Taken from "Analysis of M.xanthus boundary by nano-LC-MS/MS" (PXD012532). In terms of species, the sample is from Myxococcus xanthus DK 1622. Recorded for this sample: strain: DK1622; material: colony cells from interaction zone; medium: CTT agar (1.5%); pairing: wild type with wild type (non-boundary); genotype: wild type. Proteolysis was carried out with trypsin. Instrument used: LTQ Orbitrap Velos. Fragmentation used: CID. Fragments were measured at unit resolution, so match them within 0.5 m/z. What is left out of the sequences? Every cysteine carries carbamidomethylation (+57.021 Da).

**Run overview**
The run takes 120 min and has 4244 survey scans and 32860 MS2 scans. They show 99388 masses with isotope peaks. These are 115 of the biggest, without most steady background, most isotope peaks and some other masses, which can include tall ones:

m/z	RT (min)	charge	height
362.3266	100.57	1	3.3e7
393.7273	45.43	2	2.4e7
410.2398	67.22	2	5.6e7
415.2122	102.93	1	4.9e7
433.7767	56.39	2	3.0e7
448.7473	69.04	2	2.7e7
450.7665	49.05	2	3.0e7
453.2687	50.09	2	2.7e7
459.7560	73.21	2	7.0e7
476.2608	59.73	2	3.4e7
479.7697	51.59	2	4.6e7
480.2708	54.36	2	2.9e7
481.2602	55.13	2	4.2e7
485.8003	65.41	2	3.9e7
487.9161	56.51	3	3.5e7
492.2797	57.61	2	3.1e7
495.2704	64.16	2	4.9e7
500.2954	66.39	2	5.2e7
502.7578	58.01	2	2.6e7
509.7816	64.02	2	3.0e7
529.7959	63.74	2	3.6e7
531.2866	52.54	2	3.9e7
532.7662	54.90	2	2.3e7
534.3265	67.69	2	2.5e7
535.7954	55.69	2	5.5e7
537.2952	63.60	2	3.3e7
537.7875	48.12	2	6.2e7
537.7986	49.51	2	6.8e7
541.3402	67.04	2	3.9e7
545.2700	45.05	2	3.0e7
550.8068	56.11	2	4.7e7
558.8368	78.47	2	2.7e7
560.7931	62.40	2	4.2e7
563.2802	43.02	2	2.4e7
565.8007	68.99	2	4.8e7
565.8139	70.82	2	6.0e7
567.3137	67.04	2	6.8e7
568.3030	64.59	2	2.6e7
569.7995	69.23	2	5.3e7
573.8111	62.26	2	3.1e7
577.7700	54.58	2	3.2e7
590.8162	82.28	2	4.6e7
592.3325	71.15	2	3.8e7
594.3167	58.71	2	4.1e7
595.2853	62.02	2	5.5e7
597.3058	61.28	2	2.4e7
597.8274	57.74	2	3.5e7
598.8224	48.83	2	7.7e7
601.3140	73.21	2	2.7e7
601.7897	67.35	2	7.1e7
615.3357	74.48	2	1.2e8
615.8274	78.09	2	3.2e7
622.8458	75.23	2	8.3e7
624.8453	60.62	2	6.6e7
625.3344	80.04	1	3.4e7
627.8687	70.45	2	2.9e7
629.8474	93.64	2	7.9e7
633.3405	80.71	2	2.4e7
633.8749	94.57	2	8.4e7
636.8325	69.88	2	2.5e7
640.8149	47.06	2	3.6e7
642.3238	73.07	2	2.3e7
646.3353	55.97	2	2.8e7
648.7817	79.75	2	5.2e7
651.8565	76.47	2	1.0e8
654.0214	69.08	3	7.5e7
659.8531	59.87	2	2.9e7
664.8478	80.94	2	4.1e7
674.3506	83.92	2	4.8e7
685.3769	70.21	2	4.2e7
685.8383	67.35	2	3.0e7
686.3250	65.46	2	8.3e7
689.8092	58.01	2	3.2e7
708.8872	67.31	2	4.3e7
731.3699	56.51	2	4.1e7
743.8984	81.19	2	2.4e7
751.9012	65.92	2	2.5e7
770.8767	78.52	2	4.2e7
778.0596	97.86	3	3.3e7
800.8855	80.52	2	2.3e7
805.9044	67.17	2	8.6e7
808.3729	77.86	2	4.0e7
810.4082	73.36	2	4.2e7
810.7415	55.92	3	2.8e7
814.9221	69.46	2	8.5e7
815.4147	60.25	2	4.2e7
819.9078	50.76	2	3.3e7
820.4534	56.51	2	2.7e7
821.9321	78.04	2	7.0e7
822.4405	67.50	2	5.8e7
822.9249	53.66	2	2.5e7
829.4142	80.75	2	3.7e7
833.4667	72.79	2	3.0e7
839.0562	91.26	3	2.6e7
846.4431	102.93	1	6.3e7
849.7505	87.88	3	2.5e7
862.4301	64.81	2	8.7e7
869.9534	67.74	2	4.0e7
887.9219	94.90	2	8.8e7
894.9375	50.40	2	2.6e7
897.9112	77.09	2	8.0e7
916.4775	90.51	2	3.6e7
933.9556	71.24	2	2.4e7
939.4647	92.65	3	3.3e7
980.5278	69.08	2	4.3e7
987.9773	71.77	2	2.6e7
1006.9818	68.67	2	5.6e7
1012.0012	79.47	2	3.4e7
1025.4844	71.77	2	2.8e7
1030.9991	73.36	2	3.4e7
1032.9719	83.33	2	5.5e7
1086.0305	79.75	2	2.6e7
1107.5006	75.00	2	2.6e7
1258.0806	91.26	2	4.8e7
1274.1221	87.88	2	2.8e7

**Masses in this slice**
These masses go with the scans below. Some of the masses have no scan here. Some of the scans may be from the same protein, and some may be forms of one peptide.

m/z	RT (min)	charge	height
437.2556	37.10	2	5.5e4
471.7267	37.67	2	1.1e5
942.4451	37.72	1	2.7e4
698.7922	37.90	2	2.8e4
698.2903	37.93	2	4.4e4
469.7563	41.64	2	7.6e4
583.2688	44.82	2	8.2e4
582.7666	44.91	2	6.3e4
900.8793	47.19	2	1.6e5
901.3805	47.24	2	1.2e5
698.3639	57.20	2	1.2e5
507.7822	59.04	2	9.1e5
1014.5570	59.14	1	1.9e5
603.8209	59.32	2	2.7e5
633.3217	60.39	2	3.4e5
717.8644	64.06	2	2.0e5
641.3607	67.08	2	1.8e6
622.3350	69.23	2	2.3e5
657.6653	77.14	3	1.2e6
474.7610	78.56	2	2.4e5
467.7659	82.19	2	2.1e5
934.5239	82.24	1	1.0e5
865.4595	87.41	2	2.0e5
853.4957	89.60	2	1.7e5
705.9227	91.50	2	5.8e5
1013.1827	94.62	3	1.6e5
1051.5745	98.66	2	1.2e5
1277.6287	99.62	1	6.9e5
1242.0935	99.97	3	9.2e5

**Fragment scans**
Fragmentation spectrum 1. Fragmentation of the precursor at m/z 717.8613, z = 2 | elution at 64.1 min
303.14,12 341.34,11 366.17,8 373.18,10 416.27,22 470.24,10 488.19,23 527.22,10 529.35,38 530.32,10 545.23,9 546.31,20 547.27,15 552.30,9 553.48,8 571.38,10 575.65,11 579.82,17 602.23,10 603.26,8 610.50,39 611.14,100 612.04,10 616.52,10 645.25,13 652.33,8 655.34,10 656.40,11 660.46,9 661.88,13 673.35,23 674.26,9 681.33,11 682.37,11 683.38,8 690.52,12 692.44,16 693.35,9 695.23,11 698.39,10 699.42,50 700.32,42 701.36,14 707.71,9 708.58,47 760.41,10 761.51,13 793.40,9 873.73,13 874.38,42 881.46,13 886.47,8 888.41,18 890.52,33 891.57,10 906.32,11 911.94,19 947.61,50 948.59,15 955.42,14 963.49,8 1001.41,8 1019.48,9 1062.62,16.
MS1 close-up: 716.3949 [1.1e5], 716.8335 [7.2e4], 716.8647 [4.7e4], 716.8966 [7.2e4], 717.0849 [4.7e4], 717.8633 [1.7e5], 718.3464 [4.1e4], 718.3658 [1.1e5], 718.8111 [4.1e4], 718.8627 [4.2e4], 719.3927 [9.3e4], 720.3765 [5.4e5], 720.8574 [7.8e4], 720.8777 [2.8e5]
Peptide: LGDSDGPTYLIQR [0.99]
Labelled peaks: y2 = 303.14 | b4 = 373.18 | y3 = 416.27 | b5-H2O = 470.24 | b5 = 488.19 | b6-H2O = 527.22 | y4 = 529.35 | y4 isotope = 530.32 | b6 = 545.23 | y5 = 692.44 | y5 isotope = 693.35 | prec-H2O++ = 708.58 | y6 = 793.40 | b9-H2O = 888.41 | y7 = 890.52 | y7 isotope = 891.57 | b9 = 906.32 | y8 = 947.61 | y8 isotope = 948.59 | b10-H2O = 1001.41 | b10 = 1019.48 | y9 = 1062.62

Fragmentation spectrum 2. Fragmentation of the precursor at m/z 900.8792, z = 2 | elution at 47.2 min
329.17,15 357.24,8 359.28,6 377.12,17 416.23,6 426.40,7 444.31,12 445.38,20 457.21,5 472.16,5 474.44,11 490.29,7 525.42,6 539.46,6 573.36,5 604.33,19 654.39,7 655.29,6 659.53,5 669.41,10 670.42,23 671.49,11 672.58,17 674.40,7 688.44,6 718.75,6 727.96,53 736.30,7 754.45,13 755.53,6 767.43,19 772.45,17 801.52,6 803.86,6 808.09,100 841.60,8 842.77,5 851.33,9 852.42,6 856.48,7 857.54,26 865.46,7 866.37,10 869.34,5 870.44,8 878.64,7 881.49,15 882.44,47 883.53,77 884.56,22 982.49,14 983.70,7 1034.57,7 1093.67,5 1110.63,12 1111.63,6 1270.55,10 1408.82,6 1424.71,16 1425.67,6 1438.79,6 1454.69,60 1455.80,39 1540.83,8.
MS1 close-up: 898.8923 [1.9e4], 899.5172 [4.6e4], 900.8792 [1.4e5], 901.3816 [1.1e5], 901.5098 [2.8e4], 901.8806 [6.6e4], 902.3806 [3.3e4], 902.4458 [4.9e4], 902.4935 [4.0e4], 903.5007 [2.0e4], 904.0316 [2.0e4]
Peptide: VSCPSCQTNYNIDDK [0.99]
Labelled peaks: b3-H2O = 329.17 | y3-H2O = 359.28 | y3 = 377.12 | a4 = 416.23 | b4 = 444.31 | y4 = 490.29 | y5 = 604.33 | y11-H2O++ = 670.42 | y12++ = 727.96 | y6 = 767.43 | b7-H2O = 801.52 | y13++ = 808.09 | y14++ = 851.33 | y7 = 881.49 | y8 = 982.49 | b9 = 1034.57 | y9-NH3 = 1093.67 | y9 = 1110.63 | y9 isotope = 1111.63 | y10 = 1270.55 | b12 = 1424.71 | b12 isotope = 1425.67 | y12 = 1454.69 | y12 isotope = 1455.80

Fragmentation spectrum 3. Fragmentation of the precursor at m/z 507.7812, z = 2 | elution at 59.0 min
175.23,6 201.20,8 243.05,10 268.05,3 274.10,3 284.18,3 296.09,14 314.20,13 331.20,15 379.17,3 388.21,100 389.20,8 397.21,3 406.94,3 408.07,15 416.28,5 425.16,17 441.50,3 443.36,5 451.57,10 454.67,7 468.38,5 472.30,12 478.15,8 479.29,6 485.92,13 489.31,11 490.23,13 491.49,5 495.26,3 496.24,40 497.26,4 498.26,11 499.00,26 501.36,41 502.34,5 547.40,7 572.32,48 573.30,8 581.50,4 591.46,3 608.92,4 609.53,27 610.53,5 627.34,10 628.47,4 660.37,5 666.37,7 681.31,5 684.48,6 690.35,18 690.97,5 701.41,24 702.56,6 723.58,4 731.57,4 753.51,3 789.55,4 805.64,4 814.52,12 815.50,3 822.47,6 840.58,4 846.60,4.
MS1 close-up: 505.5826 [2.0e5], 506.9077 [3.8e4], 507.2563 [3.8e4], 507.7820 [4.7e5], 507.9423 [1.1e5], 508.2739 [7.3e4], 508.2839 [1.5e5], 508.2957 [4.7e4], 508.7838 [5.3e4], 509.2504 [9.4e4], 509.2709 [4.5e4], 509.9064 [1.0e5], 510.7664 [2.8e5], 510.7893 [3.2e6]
Peptide: EALEALGGVR [0.99]
Labelled peaks: y1 = 175.23 | b2 = 201.20 | y2 = 274.10 | b3-H2O = 296.09 | b3 = 314.20 | y3 = 331.20 | y4 = 388.21 | y4 isotope = 389.20 | y8++ = 408.07 | b4-H2O = 425.16 | b5-H2O = 496.24 | b5-H2O isotope = 497.26 | prec-H2O++ = 499.00 | y5 = 501.36 | y5 isotope = 502.34 | y6 = 572.32 | y6 isotope = 573.30 | b6 = 627.34 | b6 isotope = 628.47 | b7-H2O = 666.37 | y7 = 701.41 | y7 isotope = 702.56 | y8 = 814.52 | y8 isotope = 815.50 | b9-H2O = 822.47 | b9 = 840.58

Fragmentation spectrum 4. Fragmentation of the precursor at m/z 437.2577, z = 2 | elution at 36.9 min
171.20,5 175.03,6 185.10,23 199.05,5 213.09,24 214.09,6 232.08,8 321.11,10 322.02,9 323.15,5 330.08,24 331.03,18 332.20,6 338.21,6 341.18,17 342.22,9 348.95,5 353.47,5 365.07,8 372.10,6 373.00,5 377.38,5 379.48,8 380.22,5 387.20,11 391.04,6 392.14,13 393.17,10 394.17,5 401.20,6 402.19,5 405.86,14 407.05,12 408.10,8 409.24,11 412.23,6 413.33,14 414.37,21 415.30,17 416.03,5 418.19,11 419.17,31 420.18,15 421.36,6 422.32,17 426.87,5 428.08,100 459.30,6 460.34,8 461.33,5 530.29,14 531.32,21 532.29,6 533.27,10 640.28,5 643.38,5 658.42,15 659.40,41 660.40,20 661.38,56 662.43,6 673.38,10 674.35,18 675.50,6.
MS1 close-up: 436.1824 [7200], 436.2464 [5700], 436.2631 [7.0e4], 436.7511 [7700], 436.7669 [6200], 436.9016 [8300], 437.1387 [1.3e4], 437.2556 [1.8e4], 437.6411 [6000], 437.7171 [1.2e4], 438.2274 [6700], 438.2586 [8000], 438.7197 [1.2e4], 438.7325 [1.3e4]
Peptide: no reliable match

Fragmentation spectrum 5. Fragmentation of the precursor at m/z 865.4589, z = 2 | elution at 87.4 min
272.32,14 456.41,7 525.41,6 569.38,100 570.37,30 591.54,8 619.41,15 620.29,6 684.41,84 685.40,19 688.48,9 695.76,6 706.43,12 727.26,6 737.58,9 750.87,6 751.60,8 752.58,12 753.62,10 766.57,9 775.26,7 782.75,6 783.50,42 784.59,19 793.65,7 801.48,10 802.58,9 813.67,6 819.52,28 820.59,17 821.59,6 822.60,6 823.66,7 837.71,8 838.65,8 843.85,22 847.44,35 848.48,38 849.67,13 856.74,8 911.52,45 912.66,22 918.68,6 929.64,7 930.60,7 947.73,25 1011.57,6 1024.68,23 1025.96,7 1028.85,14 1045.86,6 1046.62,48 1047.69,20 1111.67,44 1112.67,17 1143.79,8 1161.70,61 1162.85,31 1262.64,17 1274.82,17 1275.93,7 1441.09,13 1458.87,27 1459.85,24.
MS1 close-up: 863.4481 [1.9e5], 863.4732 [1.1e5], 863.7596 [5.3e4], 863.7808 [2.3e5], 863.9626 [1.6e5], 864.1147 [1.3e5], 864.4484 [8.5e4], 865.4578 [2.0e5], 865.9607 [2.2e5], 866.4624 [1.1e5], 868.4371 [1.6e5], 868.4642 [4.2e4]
Peptide: GGIDLYSLQVDPSLPR [0.99]
Labelled peaks: y2 = 272.32 | y5 = 569.38 | y5 isotope = 570.37 | b6 = 619.41 | b6 isotope = 620.29 | y6 = 684.41 | y6 isotope = 685.40 | b7-H2O = 688.48 | b7 = 706.43 | y7-NH3 = 766.57 | y7 = 783.50 | y7 isotope = 784.59 | b8-H2O = 801.48 | b8 = 819.52 | b8 isotope = 820.59 | prec-H2O++ = 856.74 | y8 = 911.52 | y8 isotope = 912.66 | b9-H2O = 929.64 | b9-NH3 = 930.60 | y9 = 1024.68 | b10 = 1046.62 | b10 isotope = 1047.69 | y10 = 1111.67 | y10 isotope = 1112.67 | b11-H2O = 1143.79 | b11 = 1161.70 | b11 isotope = 1162.85 | y11 = 1274.82 | y11 isotope = 1275.93 | b14 = 1458.87 | b14 isotope = 1459.85

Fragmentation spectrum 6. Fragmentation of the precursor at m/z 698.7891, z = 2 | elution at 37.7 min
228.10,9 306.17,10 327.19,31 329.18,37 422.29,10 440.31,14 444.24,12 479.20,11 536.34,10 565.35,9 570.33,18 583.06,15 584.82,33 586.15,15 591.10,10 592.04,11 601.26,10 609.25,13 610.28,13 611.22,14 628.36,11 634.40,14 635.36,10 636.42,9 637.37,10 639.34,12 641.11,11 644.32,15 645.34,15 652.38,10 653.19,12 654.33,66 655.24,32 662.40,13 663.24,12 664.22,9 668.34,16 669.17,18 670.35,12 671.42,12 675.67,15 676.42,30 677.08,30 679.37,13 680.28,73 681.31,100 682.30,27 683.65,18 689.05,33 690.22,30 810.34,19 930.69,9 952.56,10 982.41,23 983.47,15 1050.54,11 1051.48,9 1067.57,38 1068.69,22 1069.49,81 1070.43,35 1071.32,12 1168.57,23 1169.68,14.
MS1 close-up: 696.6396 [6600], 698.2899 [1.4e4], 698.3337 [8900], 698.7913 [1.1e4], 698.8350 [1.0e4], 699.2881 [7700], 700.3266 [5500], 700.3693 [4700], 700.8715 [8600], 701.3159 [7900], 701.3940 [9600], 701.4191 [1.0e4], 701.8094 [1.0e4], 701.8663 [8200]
Peptide: NLVSGDGCNGSCR isolated at M+1 [0.99]
Labelled peaks: b2 = 228.10 | b3 = 327.19 | y3 = 422.29 | y4 = 479.20 | y11++ = 584.82 | b6 = 586.15 | prec-H2O++ = 689.05 | y7 = 810.34 | y9 = 982.41 | y9 isotope = 983.47 | y10 = 1069.49 | y10 isotope = 1070.43 | y11 = 1168.57 | y11 isotope = 1169.68

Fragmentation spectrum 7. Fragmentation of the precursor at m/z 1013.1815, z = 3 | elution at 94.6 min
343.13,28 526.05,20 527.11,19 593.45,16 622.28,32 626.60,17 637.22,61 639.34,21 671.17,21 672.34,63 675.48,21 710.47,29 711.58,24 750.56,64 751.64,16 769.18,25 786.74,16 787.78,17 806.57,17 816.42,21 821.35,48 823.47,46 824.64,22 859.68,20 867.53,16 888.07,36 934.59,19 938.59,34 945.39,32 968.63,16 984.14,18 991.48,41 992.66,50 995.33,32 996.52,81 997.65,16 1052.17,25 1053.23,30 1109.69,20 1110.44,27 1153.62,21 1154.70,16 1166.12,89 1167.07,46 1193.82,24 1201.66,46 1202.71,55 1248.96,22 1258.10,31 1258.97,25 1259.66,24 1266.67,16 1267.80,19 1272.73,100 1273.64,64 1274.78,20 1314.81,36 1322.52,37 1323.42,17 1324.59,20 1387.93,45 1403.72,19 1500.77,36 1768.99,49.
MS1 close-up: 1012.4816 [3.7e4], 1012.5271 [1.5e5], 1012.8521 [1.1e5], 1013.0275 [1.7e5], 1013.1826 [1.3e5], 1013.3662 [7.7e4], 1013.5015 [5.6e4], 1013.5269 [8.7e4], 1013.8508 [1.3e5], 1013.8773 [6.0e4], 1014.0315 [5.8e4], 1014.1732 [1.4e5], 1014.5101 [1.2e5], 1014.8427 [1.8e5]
Peptide: unassigned

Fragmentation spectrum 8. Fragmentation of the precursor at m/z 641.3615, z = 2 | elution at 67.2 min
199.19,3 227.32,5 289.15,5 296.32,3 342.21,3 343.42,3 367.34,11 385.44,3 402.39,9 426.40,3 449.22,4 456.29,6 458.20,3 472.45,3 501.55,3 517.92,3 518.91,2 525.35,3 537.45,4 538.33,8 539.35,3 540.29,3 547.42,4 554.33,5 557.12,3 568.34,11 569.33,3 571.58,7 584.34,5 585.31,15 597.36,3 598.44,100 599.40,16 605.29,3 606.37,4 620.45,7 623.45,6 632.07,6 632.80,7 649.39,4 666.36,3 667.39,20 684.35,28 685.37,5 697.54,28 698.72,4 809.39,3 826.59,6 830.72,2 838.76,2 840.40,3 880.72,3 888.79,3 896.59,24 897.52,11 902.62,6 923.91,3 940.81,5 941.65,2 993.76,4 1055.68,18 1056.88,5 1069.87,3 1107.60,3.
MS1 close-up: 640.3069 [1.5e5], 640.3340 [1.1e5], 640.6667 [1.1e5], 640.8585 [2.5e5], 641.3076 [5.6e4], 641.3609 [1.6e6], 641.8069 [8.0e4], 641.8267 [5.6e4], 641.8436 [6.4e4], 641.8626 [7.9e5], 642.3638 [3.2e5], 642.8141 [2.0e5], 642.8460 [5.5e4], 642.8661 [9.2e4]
Peptide: ILDNEVPVLNR [0.99]
Labelled peaks: a2 = 199.19 | b2 = 227.32 | b3 = 342.21 | y3 = 402.39 | b4 = 456.29 | y4 = 501.55 | b5-NH3 = 568.34 | b5-NH3 isotope = 569.33 | b5 = 585.31 | y5 = 598.44 | y5 isotope = 599.40 | b6-H2O = 666.36 | b6-NH3 = 667.39 | b6 = 684.35 | b6 isotope = 685.37 | y6 = 697.54 | y6 isotope = 698.72 | y7 = 826.59 | b8 = 880.72 | b9 = 993.76 | y9 = 1055.68 | y9 isotope = 1056.88 | b10 = 1107.60

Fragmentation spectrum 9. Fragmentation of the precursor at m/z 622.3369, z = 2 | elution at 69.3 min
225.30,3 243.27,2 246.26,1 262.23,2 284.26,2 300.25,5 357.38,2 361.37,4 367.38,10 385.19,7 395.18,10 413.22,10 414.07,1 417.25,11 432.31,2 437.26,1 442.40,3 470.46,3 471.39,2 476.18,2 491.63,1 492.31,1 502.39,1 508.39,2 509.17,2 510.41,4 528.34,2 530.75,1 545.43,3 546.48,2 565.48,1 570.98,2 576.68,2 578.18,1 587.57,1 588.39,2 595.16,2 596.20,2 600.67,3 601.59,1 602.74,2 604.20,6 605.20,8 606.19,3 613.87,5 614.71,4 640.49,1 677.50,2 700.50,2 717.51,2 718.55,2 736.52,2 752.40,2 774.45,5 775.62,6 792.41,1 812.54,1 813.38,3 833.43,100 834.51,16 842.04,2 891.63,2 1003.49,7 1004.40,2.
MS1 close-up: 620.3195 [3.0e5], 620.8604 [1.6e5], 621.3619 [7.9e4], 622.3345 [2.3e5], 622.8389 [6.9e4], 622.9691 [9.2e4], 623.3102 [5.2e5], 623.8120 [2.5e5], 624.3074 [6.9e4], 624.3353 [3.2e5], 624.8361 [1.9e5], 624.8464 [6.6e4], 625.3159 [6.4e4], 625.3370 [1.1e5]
Peptide: AVDALGTALADAR [0.90]
Labelled peaks: y3 = 361.37 | a5 = 442.40 | b5 = 470.46 | y5 = 545.43 | y7 = 717.51 | y8 = 774.45

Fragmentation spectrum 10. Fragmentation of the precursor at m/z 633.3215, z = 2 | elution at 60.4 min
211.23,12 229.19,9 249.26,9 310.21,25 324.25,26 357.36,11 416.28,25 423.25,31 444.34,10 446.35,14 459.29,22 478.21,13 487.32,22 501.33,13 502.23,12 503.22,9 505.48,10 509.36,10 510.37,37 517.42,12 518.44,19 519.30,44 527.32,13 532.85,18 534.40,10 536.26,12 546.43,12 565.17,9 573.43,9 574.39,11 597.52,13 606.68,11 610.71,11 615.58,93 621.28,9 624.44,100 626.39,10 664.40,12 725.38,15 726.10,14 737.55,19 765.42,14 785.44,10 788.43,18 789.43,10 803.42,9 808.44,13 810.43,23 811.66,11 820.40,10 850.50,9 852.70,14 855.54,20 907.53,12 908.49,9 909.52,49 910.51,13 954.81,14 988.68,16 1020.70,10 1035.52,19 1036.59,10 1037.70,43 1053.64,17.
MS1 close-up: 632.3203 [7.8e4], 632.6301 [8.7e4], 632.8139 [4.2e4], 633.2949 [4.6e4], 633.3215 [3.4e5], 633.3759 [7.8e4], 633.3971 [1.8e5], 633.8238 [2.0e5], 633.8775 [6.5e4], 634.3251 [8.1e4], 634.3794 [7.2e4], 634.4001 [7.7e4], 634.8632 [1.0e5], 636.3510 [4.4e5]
Peptide: VEQGSTFADALK [0.99]
Labelled peaks: b2-H2O = 211.23 | b2 = 229.19 | b3 = 357.36 | y4 = 446.35 | b5 = 501.33 | y10-H2O++ = 510.37 | y5 = 517.42 | y10++ = 519.30 | prec-H2O++ = 624.44 | y6 = 664.40 | y7 = 765.42 | b8-NH3 = 803.42 | b8 = 820.40 | y8 = 852.70 | y9 = 909.52 | y9 isotope = 910.51 | y10 = 1037.70

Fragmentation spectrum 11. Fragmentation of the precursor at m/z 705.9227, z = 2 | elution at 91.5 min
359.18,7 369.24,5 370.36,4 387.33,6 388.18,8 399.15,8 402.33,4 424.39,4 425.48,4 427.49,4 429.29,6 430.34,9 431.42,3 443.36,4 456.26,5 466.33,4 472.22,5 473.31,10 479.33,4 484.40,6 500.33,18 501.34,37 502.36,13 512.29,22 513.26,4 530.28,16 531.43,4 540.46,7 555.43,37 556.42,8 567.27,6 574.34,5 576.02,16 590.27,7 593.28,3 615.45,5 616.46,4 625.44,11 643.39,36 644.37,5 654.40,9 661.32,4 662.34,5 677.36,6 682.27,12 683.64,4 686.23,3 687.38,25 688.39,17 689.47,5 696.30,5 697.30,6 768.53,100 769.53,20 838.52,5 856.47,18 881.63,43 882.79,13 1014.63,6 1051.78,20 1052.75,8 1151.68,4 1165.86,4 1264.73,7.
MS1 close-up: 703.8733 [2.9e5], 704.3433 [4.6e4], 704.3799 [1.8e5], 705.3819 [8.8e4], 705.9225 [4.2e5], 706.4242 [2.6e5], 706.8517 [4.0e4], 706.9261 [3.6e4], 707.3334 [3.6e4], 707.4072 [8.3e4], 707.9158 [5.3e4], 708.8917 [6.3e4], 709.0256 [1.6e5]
Peptide: EMVGLLGGVPVLVK [0.99]
Labelled peaks: y3 = 359.18 | b4-H2O = 399.15 | b5-H2O = 512.29 | b5 = 530.28 | b5 isotope = 531.43 | y5 = 555.43 | y5 isotope = 556.42 | y12++ = 576.02 | a6 = 615.45 | b6-H2O = 625.44 | b6 = 643.39 | b6 isotope = 644.37 | y6 = 654.40 | y8 = 768.53 | y8 isotope = 769.53 | b9-H2O = 838.52 | b9 = 856.47 | y9 = 881.63 | y9 isotope = 882.79 | y11 = 1051.78 | y11 isotope = 1052.75 | b13 = 1264.73

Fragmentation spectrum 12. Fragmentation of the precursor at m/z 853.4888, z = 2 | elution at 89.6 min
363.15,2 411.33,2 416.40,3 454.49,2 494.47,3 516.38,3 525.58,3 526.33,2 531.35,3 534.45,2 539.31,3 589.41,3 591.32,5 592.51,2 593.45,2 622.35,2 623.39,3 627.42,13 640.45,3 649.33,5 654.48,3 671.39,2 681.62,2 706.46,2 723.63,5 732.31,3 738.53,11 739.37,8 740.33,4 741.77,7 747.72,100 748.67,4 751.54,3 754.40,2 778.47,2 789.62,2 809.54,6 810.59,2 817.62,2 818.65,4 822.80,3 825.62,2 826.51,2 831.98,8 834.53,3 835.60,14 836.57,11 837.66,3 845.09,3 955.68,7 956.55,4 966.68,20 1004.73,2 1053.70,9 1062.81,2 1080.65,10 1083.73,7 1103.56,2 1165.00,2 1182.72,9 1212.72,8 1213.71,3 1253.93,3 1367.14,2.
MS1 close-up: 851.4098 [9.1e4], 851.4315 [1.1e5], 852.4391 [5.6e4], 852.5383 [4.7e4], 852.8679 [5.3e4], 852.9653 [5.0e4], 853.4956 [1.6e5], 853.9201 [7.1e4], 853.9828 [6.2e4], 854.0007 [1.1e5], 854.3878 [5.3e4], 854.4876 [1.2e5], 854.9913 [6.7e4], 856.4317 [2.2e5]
Peptide: LVPALEQTPLLDAVAR [0.90]
Labelled peaks: y4 = 416.40 | b5 = 494.47 | y5 = 531.35 | b6 = 623.39 | y6-NH3 = 627.42 | a7 = 723.63 | y14-H2O++ = 738.53 | y14++ = 747.72 | b7 = 751.54 | b8-H2O = 834.53 | b8-NH3 = 835.60 | y9 = 955.68 | y9 isotope = 956.55 | b10 = 1062.81 | y10 = 1083.73 | y11 = 1212.72 | y11 isotope = 1213.71

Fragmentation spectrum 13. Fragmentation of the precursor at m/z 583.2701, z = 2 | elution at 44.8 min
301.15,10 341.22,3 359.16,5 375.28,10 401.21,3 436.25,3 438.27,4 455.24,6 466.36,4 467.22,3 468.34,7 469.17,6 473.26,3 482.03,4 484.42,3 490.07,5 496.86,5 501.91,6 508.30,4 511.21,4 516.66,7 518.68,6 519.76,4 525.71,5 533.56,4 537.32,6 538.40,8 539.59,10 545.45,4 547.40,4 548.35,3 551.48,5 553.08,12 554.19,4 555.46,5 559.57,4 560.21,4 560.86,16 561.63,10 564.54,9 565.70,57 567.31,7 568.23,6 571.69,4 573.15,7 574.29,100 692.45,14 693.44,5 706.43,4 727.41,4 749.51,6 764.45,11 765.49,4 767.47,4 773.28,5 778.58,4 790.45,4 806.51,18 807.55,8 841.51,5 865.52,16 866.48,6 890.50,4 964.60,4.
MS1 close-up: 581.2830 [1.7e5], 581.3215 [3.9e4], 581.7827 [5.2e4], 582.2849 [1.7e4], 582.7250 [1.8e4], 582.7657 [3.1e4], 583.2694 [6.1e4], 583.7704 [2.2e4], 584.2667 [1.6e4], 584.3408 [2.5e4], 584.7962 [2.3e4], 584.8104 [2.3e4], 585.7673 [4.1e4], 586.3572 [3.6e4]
Peptide: GDGEGGPGYSIR isolated at M+1 [0.99]
Labelled peaks: b4-H2O = 341.22 | b4 = 359.16 | y3 = 375.28 | b6-H2O = 455.24 | b6 = 473.26 | y4 = 538.40 | y6 = 692.45 | y6 isotope = 693.44 | y7 = 749.51 | b9 = 790.45 | y8 = 806.51 | y8 isotope = 807.55

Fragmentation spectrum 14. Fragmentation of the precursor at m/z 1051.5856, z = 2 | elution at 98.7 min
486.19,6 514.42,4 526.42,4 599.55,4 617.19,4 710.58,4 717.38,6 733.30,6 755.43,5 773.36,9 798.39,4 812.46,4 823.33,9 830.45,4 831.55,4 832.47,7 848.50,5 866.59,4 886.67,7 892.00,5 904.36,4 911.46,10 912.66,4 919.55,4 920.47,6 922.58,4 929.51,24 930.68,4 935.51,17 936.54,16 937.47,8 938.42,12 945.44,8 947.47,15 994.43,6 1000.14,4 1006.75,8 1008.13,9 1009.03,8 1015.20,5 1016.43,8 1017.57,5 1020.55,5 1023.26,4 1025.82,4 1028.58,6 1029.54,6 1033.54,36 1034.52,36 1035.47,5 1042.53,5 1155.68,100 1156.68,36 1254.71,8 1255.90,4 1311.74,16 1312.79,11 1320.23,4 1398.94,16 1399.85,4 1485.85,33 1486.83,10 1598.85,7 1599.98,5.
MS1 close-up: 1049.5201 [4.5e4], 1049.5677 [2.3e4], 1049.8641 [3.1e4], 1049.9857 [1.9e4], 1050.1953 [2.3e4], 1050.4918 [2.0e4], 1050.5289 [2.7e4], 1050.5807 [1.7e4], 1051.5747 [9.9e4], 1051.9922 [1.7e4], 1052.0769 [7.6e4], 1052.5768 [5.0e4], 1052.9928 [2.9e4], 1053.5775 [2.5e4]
Peptide: TLGTMISSGVPILDALDVTAK [0.90]
Labelled peaks: b5-H2O = 486.19 | b6 = 617.19 | y7 = 717.38 | b8-H2O = 773.36 | b9-H2O = 830.45 | y8 = 832.47 | b9 = 848.50 | a10 = 919.55 | b10-H2O = 929.51 | b10-H2O isotope = 930.68 | y19-H2O++ = 935.51 | y9 = 945.44 | b10 = 947.47 | prec-H2O++ = 1042.53 | y11 = 1155.68 | y11 isotope = 1156.68 | y12 = 1254.71 | y12 isotope = 1255.90 | y13 = 1311.74 | y13 isotope = 1312.79 | y14 = 1398.94 | y14 isotope = 1399.85 | y15 = 1485.85 | y15 isotope = 1486.83 | y16 = 1598.85 | y16 isotope = 1599.98

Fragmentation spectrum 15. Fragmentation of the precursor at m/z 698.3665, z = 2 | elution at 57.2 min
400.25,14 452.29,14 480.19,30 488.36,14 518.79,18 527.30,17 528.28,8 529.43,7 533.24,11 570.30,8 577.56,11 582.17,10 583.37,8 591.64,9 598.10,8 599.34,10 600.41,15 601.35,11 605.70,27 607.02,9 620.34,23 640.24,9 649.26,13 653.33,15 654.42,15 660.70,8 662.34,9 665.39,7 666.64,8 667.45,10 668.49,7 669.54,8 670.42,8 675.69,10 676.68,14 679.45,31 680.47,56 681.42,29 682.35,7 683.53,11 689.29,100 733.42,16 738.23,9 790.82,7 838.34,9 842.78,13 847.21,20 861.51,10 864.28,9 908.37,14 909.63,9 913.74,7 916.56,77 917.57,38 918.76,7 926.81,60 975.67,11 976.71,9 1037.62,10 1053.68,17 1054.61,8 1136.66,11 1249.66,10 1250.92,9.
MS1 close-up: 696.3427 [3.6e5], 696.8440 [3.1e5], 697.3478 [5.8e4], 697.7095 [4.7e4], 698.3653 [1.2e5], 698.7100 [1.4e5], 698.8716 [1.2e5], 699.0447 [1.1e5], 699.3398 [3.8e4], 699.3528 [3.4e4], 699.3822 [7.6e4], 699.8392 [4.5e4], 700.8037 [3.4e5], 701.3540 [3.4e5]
Peptide: VSGVHPEAMEVLK [0.99]
Labelled peaks: a5 = 452.29 | b5 = 480.19 | y4 = 488.36 | y9++ = 527.30 | prec-H2O++ = 689.29 | b9 = 908.37 | y8 = 916.56 | y8 isotope = 917.57 | b10 = 1037.62 | y9 = 1053.68 | y9 isotope = 1054.61 | b11 = 1136.66 | b12 = 1249.66

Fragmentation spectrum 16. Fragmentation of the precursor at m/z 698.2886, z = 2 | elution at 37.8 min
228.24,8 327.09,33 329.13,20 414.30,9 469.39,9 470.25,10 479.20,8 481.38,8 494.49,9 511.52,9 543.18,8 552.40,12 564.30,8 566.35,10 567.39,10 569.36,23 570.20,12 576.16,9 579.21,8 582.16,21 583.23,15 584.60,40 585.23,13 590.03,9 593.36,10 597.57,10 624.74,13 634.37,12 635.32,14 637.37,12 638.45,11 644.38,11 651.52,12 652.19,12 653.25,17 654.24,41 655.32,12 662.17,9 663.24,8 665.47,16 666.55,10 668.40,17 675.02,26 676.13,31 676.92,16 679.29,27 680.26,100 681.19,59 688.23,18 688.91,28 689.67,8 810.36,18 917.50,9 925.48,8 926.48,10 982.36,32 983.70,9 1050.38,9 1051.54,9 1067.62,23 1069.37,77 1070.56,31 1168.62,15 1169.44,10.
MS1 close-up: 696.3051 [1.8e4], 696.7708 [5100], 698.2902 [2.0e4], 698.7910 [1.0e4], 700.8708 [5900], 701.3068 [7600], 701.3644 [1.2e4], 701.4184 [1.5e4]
Peptide: NLVSGDGCNGSCR [0.99]
Labelled peaks: b2 = 228.24 | b3 = 327.09 | b4 = 414.30 | y4 = 479.20 | b6-NH3 = 569.36 | y11++ = 584.60 | y5 = 593.36 | y7 = 810.36 | b9 = 917.50 | y8 = 925.48 | y9 = 982.36 | y10 = 1069.37 | y10 isotope = 1070.56 | y11 = 1168.62 | y11 isotope = 1169.44

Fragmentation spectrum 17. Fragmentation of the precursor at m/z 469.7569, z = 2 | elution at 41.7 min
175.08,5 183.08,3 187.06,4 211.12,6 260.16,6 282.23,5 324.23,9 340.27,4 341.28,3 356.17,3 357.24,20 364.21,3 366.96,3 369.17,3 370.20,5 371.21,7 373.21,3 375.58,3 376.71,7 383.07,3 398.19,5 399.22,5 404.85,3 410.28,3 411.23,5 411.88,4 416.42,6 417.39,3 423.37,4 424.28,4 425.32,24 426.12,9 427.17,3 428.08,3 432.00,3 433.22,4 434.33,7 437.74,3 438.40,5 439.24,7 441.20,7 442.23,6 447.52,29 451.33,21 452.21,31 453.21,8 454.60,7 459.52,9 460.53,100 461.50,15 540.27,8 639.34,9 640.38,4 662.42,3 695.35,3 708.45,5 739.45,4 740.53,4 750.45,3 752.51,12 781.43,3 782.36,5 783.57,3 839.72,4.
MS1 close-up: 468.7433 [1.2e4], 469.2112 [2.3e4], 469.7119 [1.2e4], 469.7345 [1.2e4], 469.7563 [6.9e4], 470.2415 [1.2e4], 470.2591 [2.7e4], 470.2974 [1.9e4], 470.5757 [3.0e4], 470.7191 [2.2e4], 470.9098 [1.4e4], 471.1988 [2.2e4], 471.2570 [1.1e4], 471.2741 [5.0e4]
Peptide: VSLVNHAQA [0.99]
Labelled peaks: b2 = 187.06 | b3-H2O = 282.23 | b8++ = 425.32 | prec-H2O++ = 460.53 | y5 = 540.27 | y6 = 639.34 | y6 isotope = 640.38 | y7 = 752.51

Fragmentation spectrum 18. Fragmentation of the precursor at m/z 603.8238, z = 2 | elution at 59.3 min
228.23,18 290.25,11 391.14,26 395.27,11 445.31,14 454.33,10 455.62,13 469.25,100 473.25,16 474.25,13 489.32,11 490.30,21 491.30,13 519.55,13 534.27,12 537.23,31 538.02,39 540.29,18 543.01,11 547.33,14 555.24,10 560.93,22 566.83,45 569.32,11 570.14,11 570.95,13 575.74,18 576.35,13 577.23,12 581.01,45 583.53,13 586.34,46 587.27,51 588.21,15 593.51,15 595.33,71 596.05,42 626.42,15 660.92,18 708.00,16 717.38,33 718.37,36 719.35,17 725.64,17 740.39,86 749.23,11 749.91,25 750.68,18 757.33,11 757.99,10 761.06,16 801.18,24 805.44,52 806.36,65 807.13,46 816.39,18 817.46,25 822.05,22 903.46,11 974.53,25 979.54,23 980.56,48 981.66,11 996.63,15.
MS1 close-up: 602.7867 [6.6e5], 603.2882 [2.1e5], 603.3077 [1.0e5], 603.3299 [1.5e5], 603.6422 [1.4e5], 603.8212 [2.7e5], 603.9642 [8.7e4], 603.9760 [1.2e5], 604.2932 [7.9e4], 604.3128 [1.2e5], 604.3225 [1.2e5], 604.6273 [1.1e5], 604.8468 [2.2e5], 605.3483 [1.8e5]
Peptide: INYVDEVQVK [0.65]
Labelled peaks: b2 or y2-H2O = 228.23 | b3 = 391.14 | y4 or b4-NH3 = 473.25 | b4 = 490.30 | y9++ = 547.33 | b5-H2O = 587.27 | b5-H2O isotope = 588.21 | y6 = 717.38 | y7 or b7-NH3 = 816.39 | y8 = 979.54

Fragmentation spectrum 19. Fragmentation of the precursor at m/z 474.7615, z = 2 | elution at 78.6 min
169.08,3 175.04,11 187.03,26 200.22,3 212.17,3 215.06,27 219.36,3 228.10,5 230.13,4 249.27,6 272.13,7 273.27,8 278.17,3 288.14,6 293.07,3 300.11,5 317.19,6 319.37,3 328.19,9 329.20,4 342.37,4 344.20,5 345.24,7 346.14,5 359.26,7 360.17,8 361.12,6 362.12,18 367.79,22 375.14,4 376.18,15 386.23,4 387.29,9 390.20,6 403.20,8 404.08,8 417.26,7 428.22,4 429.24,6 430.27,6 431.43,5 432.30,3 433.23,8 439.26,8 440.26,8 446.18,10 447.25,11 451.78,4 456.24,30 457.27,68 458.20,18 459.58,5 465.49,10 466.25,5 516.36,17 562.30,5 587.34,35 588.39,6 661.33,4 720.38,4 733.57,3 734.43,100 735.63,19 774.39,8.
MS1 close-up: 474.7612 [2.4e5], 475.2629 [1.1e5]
Peptide: DVFAEVLR [0.99]
Labelled peaks: y1 = 175.04 | a2 = 187.03 | b2 = 215.06 | y2 = 288.14 | b3-H2O = 344.20 | b3 = 362.12 | y6++ = 367.79 | y3 = 387.29 | b4 = 433.23 | y4 = 516.36 | b5 = 562.30 | y5 = 587.34 | y5 isotope = 588.39 | b6 = 661.33 | y6 = 734.43 | y6 isotope = 735.63 | b7 = 774.39

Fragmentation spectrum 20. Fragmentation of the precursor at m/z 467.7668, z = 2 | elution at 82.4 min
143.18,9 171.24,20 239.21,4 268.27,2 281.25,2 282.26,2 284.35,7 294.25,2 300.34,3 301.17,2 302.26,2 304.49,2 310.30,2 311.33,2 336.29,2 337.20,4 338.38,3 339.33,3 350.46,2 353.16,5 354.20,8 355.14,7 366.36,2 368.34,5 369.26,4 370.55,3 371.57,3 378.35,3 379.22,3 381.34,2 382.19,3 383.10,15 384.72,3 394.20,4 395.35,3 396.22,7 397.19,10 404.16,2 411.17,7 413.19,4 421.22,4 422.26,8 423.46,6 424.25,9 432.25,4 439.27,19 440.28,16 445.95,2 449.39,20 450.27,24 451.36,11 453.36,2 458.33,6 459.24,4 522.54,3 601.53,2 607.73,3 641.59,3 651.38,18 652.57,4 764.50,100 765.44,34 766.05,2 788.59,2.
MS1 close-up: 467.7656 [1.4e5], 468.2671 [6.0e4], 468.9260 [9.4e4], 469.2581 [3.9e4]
Peptide: AVLEDLFK [0.99]
Labelled peaks: a2 = 143.18 | b2 = 171.24 | b3 = 284.35 | y2 = 294.25 | y6++ = 383.10 | b4 = 413.19 | y5 = 651.38 | y5 isotope = 652.57 | y6 = 764.50 | y6 isotope = 765.44 | b7 = 788.59

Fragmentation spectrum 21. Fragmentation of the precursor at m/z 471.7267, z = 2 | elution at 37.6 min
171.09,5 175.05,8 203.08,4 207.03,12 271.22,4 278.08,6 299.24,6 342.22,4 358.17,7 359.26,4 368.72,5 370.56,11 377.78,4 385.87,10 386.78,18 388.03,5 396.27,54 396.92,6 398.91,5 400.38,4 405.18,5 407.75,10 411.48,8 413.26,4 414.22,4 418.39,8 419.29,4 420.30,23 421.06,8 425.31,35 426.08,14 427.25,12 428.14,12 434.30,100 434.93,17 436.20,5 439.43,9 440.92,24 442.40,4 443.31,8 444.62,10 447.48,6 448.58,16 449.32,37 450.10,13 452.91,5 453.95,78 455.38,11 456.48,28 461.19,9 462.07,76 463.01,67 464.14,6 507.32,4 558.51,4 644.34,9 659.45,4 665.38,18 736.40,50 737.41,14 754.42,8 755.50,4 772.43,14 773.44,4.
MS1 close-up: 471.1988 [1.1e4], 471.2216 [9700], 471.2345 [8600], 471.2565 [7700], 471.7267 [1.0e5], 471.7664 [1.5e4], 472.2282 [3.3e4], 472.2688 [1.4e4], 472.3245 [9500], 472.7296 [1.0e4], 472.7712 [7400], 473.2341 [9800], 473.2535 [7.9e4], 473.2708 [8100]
Peptide: GLQAHGTAMG [0.99]
Labelled peaks: b2 = 171.09 | y2 = 207.03 | a3 = 271.22 | y3 = 278.08 | b3 = 299.24 | a4 = 342.22 | y8++ = 386.78 | b9++ or y9-H2O++ = 434.30 | y5 = 436.20 | b5 = 507.32 | y7 = 644.34 | b7 = 665.38 | b8 = 736.40 | b8 isotope = 737.41 | y8-H2O = 754.42 | y8-H2O isotope = 755.50 | y8 = 772.43 | y8 isotope = 773.44

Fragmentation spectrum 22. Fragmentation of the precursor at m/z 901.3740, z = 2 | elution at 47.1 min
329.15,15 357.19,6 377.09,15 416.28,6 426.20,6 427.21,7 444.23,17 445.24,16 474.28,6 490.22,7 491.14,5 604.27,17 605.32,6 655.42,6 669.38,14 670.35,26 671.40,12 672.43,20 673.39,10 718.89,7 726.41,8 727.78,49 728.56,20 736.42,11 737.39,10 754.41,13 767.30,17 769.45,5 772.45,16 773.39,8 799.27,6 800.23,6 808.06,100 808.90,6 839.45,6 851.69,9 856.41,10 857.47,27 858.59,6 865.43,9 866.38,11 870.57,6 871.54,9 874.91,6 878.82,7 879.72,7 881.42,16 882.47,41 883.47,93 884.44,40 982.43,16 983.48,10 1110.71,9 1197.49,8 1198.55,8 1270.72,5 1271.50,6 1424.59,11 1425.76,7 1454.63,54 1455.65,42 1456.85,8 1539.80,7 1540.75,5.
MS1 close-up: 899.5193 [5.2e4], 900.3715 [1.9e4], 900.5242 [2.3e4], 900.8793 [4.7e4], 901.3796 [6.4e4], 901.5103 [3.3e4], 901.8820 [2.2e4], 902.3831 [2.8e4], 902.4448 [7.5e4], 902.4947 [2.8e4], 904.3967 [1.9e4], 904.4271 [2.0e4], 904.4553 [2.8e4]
Peptide: VSCPSCQTNYNIDDK isolated at M+1 [0.85]; VSCPSCQ[Deamidated]TNYNIDDK [0.05]; VSCPSCQTN[Deamidated]YNIDDK [0.05]
Labelled peaks, assuming the first: b3-H2O = 329.15 | y3 = 377.09 | a4 = 416.28 | b4-H2O = 426.20 | b4-NH3 = 427.21 | b4 = 444.23 | y4 = 490.22 | y5 = 604.27 | y5 isotope = 605.32 | y11-H2O++ = 670.35 | y12-H2O++ = 718.89 | y12++ = 727.78 | y6 = 767.30 | y13++ = 808.06 | y14++ = 851.69 | y7 = 881.42 | y8 = 982.43 | y8 isotope = 983.48 | b10 = 1197.49 | b10 isotope = 1198.55 | b12 = 1424.59 | b12 isotope = 1425.76 | y12 = 1454.63 | y12 isotope = 1455.65 | b13 = 1539.80 | b13 isotope = 1540.75

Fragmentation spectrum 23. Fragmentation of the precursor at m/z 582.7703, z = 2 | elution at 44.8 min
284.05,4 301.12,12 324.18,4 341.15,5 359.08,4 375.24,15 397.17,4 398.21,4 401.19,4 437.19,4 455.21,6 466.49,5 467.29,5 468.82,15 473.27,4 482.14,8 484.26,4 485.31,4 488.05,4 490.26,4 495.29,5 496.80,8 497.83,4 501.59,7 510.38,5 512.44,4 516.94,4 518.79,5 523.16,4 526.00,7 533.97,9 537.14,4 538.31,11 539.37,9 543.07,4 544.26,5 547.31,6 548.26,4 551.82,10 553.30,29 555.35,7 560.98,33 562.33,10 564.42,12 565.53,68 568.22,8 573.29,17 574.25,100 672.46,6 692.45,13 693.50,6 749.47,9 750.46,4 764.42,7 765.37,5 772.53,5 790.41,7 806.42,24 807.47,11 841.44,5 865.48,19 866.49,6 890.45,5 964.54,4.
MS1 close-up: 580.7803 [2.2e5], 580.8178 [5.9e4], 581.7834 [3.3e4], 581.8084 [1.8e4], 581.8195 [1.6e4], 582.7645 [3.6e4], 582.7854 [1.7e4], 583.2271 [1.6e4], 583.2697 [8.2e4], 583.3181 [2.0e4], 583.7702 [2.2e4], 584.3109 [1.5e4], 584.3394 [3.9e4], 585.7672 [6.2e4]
Peptide: GDGEGGPGYSIR [0.99]
Labelled peaks: b4-H2O = 341.15 | b4 = 359.08 | y3 = 375.24 | b6-H2O = 455.21 | b6 = 473.27 | y10++ = 496.80 | y4 = 538.31 | prec-H2O++ = 574.25 | y6 = 692.45 | y6 isotope = 693.50 | y7 = 749.47 | y7 isotope = 750.46 | b9 = 790.41 | y8 = 806.42 | y8 isotope = 807.47

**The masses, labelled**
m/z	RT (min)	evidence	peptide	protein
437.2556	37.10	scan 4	unlabelled	-
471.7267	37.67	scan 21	GLQAHGTAMG	Oxidoreductase, short chain dehydrogenase/reductase family (Q1D048)
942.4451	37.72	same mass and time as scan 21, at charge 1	GLQAHGTAMG	Oxidoreductase, short chain dehydrogenase/reductase family (Q1D048)
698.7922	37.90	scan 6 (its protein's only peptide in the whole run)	NLVSGDGCNGSCR isolated at M+1	Lipoprotein (Q1DA12) (rests on one peptide)
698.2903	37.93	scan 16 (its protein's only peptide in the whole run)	NLVSGDGCNGSCR	Lipoprotein (Q1DA12) (rests on one peptide)
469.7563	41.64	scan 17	VSLVNHAQA	Alpha-L-glutamate ligases, RimK family (Q1D7V4)
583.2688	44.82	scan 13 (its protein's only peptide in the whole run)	GDGEGGPGYSIR isolated at M+1	Peptidyl-prolyl cis-trans isomerase (Q1D3D1) (rests on one peptide)
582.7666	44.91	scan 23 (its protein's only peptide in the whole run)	GDGEGGPGYSIR	Peptidyl-prolyl cis-trans isomerase (Q1D3D1) (rests on one peptide)
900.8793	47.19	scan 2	VSCPSCQTNYNIDDK	MJ0042 family finger-like domain/tetratricopeptide repeat protein (Q1DAZ3)
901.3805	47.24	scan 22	VSCPSCQTNYNIDDK isolated at M+1	MJ0042 family finger-like domain/tetratricopeptide repeat protein (Q1DAZ3)
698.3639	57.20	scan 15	VSGVHPEAMEVLK	nla6
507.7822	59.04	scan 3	EALEALGGVR	secF
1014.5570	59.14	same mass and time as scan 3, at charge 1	EALEALGGVR	secF
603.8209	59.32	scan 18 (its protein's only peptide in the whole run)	INYVDEVQVK (uncertain)	hflC, if the peptide is right (rests on one peptide)
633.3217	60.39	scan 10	VEQGSTFADALK	pilC
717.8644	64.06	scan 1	LGDSDGPTYLIQR	PBS lyase HEAT-like repeat protein (Q1D8K1)
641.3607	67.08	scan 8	ILDNEVPVLNR	Uncharacterized protein (Q1D9C8)
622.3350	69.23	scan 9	AVDALGTALADAR	Aminopeptidase N (Q1DEL1)
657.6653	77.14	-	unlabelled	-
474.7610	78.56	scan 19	DVFAEVLR	Tetratricopeptide repeat protein (Q1CXK9)
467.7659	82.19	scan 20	AVLEDLFK	Tetratricopeptide repeat protein (Q1CXK9)
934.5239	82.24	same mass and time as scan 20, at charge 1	AVLEDLFK	Tetratricopeptide repeat protein (Q1CXK9)
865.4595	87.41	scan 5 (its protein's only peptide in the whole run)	GGIDLYSLQVDPSLPR	Rhodanese domain-containing protein (Q1D967) (rests on one peptide)
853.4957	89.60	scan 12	LVPALEQTPLLDAVAR	Aminopeptidase N (Q1DEL1)
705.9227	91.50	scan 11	EMVGLLGGVPVLVK	Alpha-L-glutamate ligases, RimK family (Q1D7V4)
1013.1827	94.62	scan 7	unlabelled	-
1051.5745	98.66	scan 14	TLGTMISSGVPILDALDVTAK	pilC
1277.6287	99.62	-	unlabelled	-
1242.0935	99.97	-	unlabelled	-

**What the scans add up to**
- Scans 9 and 12: 2 peptides of Aminopeptidase N (MXAN_0644, Q1DEL1). These scans cover residues 581-593 and 780-795 of its 882 residues.
- Scans 10 and 14: 2 peptides of Type IV pilus assembly protein PilC (pilC, Q1D0A0). These scans cover residues 124-135 and 289-309 of its 417 residues.
- Scans 11 and 17: 2 peptides of Alpha-L-glutamate ligases, RimK family (MXAN_3061, Q1D7V4). These scans cover residues 85-93 and 128-141 of its 333 residues.
- Scans 19 and 20: 2 peptides of Tetratricopeptide repeat protein (MXAN_6747, Q1CXK9). These scans cover residues 208-215 and 262-269 of its 389 residues.